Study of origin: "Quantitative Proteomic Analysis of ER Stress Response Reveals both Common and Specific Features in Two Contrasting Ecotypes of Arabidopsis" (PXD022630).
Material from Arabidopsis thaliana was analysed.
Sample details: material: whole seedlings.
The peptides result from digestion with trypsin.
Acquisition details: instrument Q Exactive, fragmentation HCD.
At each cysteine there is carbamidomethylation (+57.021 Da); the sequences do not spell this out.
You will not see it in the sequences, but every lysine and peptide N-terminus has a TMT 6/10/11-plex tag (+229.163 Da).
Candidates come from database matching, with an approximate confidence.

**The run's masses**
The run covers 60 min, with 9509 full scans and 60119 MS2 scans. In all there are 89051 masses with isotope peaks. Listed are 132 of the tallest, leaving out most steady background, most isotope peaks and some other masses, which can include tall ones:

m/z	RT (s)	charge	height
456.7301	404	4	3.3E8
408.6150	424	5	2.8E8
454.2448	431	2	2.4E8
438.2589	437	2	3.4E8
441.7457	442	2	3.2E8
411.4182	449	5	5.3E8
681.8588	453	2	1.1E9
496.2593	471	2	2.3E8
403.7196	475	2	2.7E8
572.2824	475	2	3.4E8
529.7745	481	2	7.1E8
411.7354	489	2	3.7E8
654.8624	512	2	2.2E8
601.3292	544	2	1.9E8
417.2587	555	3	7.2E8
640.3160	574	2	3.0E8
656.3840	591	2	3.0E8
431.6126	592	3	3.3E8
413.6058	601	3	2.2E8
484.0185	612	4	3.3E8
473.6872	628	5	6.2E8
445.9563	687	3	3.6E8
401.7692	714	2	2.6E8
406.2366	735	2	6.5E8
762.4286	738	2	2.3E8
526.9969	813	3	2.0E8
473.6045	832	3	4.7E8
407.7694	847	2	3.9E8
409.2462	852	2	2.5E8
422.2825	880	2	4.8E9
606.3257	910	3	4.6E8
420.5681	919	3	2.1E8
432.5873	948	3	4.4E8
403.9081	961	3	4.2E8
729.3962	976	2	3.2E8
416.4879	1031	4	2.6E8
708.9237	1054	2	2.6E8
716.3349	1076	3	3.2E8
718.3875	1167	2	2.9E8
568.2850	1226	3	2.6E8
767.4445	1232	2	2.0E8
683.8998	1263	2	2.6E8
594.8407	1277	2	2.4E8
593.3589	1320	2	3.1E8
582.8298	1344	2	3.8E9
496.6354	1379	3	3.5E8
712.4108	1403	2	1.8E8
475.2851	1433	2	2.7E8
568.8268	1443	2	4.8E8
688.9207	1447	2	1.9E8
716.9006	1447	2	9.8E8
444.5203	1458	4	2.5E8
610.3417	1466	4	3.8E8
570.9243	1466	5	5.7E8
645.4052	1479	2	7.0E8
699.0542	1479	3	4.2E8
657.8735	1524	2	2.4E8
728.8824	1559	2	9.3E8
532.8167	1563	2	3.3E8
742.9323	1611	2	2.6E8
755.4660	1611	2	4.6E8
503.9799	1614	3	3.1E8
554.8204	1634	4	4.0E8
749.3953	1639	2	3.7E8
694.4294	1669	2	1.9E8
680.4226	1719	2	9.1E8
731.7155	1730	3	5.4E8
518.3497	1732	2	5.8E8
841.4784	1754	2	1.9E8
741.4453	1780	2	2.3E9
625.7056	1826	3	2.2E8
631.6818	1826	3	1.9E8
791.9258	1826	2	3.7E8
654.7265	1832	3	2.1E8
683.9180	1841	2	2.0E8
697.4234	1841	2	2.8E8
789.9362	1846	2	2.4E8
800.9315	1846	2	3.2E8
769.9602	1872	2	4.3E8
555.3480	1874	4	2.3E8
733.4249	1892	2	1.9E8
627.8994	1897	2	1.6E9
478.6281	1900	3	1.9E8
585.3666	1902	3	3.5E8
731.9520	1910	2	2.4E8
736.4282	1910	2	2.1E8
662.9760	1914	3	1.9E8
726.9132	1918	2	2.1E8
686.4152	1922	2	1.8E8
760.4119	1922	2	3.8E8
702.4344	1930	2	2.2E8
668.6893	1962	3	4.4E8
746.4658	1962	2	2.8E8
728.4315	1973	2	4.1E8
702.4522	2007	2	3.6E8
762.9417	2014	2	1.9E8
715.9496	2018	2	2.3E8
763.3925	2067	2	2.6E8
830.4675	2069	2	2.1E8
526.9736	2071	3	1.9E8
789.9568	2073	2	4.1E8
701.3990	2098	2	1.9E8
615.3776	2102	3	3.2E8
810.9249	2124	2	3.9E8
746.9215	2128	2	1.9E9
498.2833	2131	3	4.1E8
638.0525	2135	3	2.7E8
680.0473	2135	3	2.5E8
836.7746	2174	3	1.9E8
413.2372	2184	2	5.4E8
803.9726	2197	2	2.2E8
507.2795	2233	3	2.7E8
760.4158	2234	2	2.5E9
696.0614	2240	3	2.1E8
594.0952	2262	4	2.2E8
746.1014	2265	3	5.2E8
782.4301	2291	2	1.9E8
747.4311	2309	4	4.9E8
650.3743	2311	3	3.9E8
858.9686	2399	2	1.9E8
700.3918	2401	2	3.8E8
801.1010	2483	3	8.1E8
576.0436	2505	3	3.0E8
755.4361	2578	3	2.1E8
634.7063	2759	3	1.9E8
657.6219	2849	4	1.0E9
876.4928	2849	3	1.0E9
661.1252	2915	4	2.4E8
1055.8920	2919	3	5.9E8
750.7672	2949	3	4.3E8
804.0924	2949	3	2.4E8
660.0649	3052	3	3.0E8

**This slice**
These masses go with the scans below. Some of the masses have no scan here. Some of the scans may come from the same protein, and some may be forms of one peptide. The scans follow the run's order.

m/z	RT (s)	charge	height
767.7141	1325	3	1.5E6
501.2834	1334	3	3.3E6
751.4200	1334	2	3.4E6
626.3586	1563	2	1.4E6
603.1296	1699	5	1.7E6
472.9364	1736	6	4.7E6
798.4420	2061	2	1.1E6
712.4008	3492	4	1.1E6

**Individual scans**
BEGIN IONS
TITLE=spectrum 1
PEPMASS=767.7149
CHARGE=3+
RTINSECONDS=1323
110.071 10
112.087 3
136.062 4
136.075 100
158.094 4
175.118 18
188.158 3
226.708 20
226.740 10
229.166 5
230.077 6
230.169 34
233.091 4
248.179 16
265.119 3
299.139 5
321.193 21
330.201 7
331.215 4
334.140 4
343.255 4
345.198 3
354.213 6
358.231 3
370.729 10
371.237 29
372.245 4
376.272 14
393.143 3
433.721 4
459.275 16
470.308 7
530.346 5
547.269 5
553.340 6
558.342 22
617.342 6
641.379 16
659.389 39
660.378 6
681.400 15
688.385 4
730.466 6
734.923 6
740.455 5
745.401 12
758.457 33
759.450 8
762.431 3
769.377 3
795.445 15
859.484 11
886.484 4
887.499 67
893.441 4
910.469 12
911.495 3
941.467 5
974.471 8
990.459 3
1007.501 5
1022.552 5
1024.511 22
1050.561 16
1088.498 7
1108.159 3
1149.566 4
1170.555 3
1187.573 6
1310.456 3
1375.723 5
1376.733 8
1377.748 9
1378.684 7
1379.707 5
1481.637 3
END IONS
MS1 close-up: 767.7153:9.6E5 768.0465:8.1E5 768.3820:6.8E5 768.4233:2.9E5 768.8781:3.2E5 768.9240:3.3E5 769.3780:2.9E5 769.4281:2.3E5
Best hit: TQVTVEYYNDNGAM[Oxidation]VPVR
Certainty: high
Interpreted peaks: imm. R-NH3 112.087, imm. Y 136.075, y1-NH3 158.094, y1 175.118, internal-ND 230.077, cleaved tag 230.169, b1 331.215, y3-NH3 354.213, y3 371.237, y3 isotope 372.245, internal-YND 393.143, b2 459.275, y4 470.308, a3 530.346, y5-CH4SO 553.340, b3 558.342, y5 617.342, b4-H2O 641.379, b4 659.389, y7-CH4SO 681.400, y6 688.385, a5 730.466, b5-H2O 740.455, y7 745.401, b5 758.457, b5 isotope 759.450, y8-CH4SO 795.445, b6 887.499, y9-CH4SO 910.469, y9 974.471, y10-CH4SO 1024.511, b7 1050.561, y10 1088.498, y11-CH4SO 1187.573

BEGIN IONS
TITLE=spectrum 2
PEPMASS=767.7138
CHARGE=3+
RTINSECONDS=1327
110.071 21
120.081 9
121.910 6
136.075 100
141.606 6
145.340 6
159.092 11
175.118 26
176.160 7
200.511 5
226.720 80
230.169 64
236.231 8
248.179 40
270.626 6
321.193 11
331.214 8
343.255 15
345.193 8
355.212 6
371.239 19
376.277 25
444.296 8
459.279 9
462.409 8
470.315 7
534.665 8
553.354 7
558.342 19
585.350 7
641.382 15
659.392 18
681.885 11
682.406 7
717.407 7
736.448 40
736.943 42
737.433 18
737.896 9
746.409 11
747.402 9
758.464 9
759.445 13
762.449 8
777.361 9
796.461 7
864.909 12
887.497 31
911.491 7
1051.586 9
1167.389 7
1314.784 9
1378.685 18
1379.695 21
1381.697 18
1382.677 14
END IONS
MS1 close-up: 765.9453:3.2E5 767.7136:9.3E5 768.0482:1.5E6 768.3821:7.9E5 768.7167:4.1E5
Same precursor as scan 1 and at about the same time. Recurring here: scan 1's b2, b3, b4, b5, b6, y1, y3 and y4.
Best hit: TQVTVEYYNDNGAM[Oxidation]VPVR
Certainty: high
Interpreted peaks: imm. Y 136.075, y1 175.118, cleaved tag 230.169, b1 331.214, y3 371.239, b2 459.279, y4 470.315, b3 558.342, b4-H2O 641.382, b4 659.392, b5 758.464, b6 887.497

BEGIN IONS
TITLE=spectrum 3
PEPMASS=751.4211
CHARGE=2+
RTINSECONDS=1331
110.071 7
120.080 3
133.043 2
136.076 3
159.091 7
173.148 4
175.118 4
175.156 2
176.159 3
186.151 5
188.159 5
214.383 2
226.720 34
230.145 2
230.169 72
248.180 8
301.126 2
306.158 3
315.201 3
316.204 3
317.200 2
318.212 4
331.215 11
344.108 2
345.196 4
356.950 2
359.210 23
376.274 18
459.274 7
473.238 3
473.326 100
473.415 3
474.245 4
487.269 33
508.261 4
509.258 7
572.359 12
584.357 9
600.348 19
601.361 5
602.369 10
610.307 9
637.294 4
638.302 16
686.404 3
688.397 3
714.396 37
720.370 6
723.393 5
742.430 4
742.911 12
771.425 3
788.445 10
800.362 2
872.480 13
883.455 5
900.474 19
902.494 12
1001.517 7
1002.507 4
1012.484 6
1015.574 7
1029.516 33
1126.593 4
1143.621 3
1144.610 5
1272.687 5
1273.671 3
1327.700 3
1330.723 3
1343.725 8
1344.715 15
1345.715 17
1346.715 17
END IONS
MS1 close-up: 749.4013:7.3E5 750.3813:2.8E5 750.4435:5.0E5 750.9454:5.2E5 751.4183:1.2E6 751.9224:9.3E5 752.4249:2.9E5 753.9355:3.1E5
Best hit: EQLNWEPK
Certainty: high
Interpreted peaks: imm. W 159.091, cleaved tag 230.169, internal-NW 301.126, a1 331.215, b1 359.210, y1 376.274, a2 459.274, y2 473.326, b2 487.269, a3 572.359, y3-H2O 584.357, b3 600.348, b3 isotope 601.361, y3 602.369, a4 686.404, b4 714.396, precursor-NH3++ 742.911, y4-NH3 771.425, y4 788.445, a5 872.480, b5-NH3 883.455, b5 900.474, y5 902.494, a6 1001.517, a6 isotope 1002.507, b6-NH3 1012.484, y6 1015.574, b6 1029.516, y7 1143.621

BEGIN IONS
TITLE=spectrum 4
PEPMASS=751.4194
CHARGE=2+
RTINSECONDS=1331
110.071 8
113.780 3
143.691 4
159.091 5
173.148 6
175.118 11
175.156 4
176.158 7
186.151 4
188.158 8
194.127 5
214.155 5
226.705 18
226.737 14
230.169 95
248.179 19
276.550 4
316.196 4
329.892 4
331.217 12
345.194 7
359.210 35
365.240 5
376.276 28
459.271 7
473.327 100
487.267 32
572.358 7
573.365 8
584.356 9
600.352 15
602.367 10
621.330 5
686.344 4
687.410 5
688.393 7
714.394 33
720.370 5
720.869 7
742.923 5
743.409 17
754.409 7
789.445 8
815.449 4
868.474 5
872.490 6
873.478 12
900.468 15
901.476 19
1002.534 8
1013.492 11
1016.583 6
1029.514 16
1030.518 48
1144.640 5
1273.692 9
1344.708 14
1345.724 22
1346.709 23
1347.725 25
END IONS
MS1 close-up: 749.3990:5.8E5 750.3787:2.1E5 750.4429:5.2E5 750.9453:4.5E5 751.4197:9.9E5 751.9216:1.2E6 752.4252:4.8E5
The same precursor as scan 3 and at about the same time. Recurring here: that scan's b2, b3, b4, b5, b6, y1, y2 and y3.
Best hit: EQLNWEPK
Certainty: high
Interpreted peaks: imm. W 159.091, cleaved tag 230.169, a1 331.217, b1 359.210, y1 376.276, a2 459.271, y2 473.327, b2 487.267, a3 572.358, y3-H2O 584.356, b3 600.352, y3 602.367, b4 714.394, a5 872.490, b5 900.468, b6 1029.514

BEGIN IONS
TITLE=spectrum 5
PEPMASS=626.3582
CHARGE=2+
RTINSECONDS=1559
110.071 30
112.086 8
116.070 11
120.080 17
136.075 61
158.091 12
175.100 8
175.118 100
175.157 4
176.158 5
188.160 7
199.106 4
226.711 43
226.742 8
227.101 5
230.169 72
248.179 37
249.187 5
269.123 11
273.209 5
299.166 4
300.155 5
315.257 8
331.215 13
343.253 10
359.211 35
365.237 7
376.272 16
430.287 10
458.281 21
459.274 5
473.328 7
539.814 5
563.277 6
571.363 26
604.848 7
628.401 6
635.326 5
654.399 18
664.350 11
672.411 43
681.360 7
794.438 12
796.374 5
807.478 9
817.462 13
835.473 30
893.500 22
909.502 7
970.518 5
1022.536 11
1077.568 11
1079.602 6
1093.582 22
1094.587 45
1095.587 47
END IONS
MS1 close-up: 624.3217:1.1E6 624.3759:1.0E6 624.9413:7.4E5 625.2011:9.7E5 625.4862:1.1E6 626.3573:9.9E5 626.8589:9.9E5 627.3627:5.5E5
Best hit: EVLTYIER
Certainty: high
Interpreted peaks: imm. R-NH3 112.086, imm. Y 136.075, y1-NH3 158.091, y1 175.118, cleaved tag 230.169, a1 331.215, b1 359.211, a2 430.287, b2 458.281, y4-NH3 563.277, b3 571.363, b4-H2O 654.399, b4 672.411, y5 681.360, y6 794.438, a5 807.478, b5-H2O 817.462, b5 835.473, y7 893.500

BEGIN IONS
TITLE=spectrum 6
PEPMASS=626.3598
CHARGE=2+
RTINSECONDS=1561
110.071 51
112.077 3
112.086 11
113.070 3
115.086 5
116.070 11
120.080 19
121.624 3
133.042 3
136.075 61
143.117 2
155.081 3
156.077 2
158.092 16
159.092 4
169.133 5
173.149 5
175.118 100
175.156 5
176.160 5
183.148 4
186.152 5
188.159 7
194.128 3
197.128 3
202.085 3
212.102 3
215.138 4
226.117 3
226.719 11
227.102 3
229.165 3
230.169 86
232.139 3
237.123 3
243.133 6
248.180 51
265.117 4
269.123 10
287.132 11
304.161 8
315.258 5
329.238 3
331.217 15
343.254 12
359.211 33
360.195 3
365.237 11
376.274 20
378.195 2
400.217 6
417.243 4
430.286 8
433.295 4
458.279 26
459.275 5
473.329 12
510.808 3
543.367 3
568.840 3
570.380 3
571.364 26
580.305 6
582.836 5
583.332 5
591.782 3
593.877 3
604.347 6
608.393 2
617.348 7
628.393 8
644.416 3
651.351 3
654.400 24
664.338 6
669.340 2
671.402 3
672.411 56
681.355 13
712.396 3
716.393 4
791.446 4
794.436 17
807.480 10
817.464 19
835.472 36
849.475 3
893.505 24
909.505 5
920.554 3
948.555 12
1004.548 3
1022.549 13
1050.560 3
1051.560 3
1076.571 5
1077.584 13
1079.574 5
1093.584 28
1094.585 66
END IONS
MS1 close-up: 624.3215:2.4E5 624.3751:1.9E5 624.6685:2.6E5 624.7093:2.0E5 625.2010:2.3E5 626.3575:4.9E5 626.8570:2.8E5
The same precursor as scan 5 and at about the same time. Recurring here: that scan's b2, b3, b4, b5, y1, y5, y6 and y7.
Best hit: EVLTYIER
Certainty: high
Interpreted peaks: imm. R-NH3 112.086, imm. Y 136.075, y1-NH3 158.092, y1 175.118, internal-LT-H2O 197.128, internal-LT 215.138, cleaved tag 230.169, internal-TY-CO 237.123, internal-IE 243.133, internal-TY 265.117, y2-NH3 287.132, y2 304.161, a1 331.217, b1 359.211, internal-LTY-H2O 360.195, internal-LTY 378.195, y3-NH3 400.217, y3 417.243, a2 430.286, b2 458.279, b2 isotope 459.275, a3 543.367, b3 571.364, y4 580.305, precursor-H2O++ 617.348, a4 644.416, b4-H2O 654.400, b4 672.411, y5 681.355, y6 794.436, a5 807.480, b5-H2O 817.464, b5 835.472, y7 893.505, a6 920.554, b6 948.555

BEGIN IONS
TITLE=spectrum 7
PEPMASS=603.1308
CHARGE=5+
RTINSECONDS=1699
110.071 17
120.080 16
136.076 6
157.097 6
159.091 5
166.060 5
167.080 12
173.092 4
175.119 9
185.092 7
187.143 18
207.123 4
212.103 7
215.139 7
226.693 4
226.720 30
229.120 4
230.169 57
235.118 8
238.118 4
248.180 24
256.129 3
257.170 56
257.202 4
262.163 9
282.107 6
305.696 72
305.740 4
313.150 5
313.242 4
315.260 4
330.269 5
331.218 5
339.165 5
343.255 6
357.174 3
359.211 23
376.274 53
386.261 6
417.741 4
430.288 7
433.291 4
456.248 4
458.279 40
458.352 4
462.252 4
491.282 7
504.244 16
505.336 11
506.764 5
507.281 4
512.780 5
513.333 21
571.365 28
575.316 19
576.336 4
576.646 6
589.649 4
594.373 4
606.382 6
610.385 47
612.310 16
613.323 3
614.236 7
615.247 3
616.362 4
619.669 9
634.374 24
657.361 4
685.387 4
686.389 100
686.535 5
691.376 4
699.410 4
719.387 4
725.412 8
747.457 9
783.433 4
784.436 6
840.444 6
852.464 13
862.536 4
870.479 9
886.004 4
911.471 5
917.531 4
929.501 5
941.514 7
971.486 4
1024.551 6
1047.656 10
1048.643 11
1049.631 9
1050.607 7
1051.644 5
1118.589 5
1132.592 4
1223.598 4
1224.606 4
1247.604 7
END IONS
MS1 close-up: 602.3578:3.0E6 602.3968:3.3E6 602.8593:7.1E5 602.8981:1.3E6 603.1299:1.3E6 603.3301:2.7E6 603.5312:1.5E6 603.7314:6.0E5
Best hit: EVIDPSATIEFKPNTADDPHK
Certainty: high
Interpreted peaks: imm. H 110.071, imm. F 120.080, internal-PS-CO 157.097, internal-PS-H2O 167.080, internal-AT 173.092, internal-PS 185.092, internal-TI-CO 187.143, internal-PH-CO 207.123, internal-PN 212.103, internal-TI 215.139, internal-ID 229.120, cleaved tag 230.169, internal-PH 235.118, internal-PSA-H2O 238.118, internal-PSA 256.129, y2++ 257.170, y3++ 305.696, internal-PNT 313.150, a1 331.218, internal-PSAT 357.174, b1 359.211, y1 376.274, a2 430.288, y6++ 456.248, b2 458.279, internal-FK 505.336, y7++ 506.764, y2 513.333, b3 571.365, y11+++ 576.646, y3 610.385, y9++ 612.310, internal-PNTADD 614.236, internal-PNTADD isotope 615.247, internal-EFK-H2O 616.362, y12+++ 619.669, internal-EFK 634.374, y13+++ 657.361, b4 686.389, y4 725.412, internal-IEFK 747.457, b5 783.433, y5 840.444, b6-H2O 852.464, b6 870.479, b12-H2O++ 886.004, y6 911.471, b7 941.514, b8-H2O 1024.551, y9 1223.598, y9 isotope 1224.606

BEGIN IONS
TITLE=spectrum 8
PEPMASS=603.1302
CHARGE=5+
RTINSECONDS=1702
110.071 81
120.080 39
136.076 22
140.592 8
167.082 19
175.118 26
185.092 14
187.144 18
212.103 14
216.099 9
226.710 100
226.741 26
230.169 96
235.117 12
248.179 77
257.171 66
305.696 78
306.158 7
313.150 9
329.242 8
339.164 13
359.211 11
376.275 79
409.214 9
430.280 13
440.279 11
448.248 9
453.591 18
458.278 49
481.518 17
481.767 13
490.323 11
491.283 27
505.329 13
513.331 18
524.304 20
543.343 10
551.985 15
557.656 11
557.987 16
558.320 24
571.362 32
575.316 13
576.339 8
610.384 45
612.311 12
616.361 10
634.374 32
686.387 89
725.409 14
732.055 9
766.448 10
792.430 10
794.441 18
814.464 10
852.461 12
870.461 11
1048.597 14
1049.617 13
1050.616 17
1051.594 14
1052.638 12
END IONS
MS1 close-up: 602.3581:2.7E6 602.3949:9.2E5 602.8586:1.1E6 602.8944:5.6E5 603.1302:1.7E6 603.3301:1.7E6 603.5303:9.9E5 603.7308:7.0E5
The same precursor as scan 7 and at about the same time. The peaks in common include that scan's b4, y1, y2, y2++, y3, y3++, y4 and y9++.
Best hit: EVIDPSATIEFKPNTADDPHK
Certainty: high
Interpreted peaks: imm. H 110.071, imm. F 120.080, internal-PS-H2O 167.082, internal-PS 185.092, internal-PN 212.103, internal-NT 216.099, cleaved tag 230.169, internal-PH 235.117, y2++ 257.171, y3++ 305.696, internal-PNT 313.150, b1 359.211, y1 376.275, a2 430.280, b2 458.278, internal-FK 505.329, y2 513.331, b3 571.362, y3 610.384, y9++ 612.311, internal-EFK-H2O 616.361, internal-EFK 634.374, b4 686.387, y4 725.409, b6-H2O 852.461

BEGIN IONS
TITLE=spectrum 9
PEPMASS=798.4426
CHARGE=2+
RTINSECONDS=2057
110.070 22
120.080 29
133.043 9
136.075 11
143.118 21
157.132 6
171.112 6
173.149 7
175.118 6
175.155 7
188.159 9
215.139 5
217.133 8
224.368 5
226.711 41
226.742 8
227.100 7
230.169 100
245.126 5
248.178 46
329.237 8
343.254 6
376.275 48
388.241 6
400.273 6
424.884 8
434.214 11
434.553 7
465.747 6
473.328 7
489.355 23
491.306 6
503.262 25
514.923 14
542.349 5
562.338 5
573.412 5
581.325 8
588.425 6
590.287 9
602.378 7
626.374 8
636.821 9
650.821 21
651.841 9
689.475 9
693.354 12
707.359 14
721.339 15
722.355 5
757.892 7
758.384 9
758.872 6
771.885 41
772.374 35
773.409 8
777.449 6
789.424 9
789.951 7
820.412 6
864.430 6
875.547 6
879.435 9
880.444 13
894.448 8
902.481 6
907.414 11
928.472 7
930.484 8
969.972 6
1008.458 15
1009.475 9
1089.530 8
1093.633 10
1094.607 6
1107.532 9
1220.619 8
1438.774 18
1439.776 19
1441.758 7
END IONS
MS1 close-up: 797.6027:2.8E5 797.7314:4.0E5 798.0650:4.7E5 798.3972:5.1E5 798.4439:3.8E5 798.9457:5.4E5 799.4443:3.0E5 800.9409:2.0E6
Best hit: TGDSMWTVLK
Certainty: high
Interpreted peaks: cleaved tag 230.169, y1 376.275, b2 388.241, y2 489.355, b3 503.262, y3 588.425, b4 590.287, y4 689.475, b5 721.339, precursor-H2O++ 789.424, precursor-NH3++ 789.951, y5 875.547, b6 907.414, b7 1008.458, b7 isotope 1009.475, b8-H2O 1089.530, y7 1093.633, b8 1107.532, b9 1220.619

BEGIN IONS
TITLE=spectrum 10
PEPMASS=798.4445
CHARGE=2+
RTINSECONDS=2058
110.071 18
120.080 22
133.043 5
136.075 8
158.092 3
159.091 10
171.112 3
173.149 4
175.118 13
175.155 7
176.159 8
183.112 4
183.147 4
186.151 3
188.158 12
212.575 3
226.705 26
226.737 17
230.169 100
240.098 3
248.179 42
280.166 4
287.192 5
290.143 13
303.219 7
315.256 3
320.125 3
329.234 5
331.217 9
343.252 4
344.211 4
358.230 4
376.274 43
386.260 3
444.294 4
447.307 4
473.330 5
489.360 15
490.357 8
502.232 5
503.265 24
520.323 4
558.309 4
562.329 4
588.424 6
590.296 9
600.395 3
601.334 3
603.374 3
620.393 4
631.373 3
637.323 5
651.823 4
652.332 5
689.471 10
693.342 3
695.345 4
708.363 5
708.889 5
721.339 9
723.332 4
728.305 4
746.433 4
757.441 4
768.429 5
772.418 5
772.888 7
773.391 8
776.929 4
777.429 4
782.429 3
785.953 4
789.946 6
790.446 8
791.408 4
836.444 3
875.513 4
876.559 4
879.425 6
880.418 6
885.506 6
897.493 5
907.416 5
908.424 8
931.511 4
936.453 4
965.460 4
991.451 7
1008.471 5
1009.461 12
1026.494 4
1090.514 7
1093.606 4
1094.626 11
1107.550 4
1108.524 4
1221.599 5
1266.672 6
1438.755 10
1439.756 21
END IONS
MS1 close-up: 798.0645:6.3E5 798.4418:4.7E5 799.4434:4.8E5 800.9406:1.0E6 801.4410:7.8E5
Same precursor as scan 9 and at about the same time. Recurring here: scan 9's b5, b6, b7, b8, y1, y2, y3 and y4.
Best hit: TGDSMWTVLK
Certainty: high
Interpreted peaks: imm. W 159.091, cleaved tag 230.169, a1 303.219, b1 331.217, y1 376.274, y2 489.360, y2 isotope 490.357, b3 503.265, y3 588.424, b4 590.296, y4 689.471, a5 693.342, b5 721.339, a6 879.425, a6 isotope 880.418, b6 907.416, b7 1008.471, y7 1093.606, b8 1107.550

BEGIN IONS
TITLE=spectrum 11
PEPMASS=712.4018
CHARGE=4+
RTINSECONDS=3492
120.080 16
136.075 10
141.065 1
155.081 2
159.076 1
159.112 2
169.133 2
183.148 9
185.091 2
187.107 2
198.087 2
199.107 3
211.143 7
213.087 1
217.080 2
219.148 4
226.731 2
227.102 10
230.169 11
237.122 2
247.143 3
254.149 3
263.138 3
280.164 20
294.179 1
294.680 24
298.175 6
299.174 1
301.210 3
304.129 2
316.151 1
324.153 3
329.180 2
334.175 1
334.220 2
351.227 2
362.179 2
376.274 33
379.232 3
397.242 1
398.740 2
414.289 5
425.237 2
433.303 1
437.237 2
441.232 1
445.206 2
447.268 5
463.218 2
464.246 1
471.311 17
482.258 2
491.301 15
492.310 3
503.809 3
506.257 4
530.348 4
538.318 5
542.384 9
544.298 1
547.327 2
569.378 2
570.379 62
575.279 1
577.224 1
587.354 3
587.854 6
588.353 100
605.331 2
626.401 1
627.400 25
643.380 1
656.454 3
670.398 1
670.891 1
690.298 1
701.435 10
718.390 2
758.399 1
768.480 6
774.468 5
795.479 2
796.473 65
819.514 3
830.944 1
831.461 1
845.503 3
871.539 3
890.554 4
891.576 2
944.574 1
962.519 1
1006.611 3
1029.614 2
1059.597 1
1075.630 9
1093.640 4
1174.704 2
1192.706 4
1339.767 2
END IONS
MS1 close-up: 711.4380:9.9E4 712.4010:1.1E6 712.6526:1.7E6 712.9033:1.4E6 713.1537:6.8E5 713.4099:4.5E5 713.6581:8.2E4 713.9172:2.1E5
Best hit: AIGVPEPLSVFVDTYGTGLIPDK
Certainty: high
Interpreted peaks: imm. F 120.080, imm. Y 136.075, internal-GT-H2O 141.065, internal-GT 159.076, internal-SV-CO 159.112, internal-PL-CO 183.148, internal-PD-CO 185.091, internal-SV 187.107, internal-PE-CO 199.107, internal-PL 211.143, internal-PD 213.087, internal-DT 217.080, internal-VF-CO 219.148, internal-PE 227.102, cleaved tag 230.169, internal-VF 247.143, internal-GVP 254.149, internal-PLS-H2O 280.164, y3++ 294.680, internal-PLS 298.175, internal-PLS isotope 299.174, b1 301.210, internal-VDT 316.151, internal-PEP 324.153, internal-GTGL 329.180, internal-SVF 334.175, y1 376.274, internal-PLSV 397.242, b2 414.289, internal-PEPL 437.237, internal-FVDT 463.218, b3 471.311, y2 491.301, y2 isotope 492.310, a4 542.384, b4 570.379, y3 588.353, internal-PLSVFV 643.380, y4 701.435, a6 768.480, b6 796.473, y6 871.539, b8 1006.611, y8 1029.614, b9-H2O 1075.630, b9 1093.640, b10-H2O 1174.704, b10 1192.706, b11 1339.767

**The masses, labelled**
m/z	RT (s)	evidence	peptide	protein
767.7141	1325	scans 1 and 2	TQVTVEYYNDNGAM[Oxidation]VPVR	SAM2
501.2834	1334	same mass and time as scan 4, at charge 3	EQLNWEPK	UXS1
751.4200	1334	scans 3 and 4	EQLNWEPK	UXS1
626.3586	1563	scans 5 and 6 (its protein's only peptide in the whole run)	EVLTYIER	VPS11 (rests on one peptide)
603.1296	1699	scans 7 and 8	EVIDPSATIEFKPNTADDPHK	UXS1
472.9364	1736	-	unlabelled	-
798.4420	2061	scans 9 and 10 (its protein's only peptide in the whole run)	TGDSMWTVLK	RLF (rests on one peptide)
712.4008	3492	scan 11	AIGVPEPLSVFVDTYGTGLIPDK	SAM2

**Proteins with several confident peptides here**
- Scans 1, 2 and 11: 2 peptides of S-adenosylmethionine synthase 2 (SAM2, P17562). These scans cover residues 170-187 and 309-331 of its 393 residues.
- Scans 3, 4, 7 and 8: 2 peptides of UDP-glucuronic acid decarboxylase 1 (UXS1, Q8VZC0). These scans cover residues 371-391 and 401-408 of its 435 residues.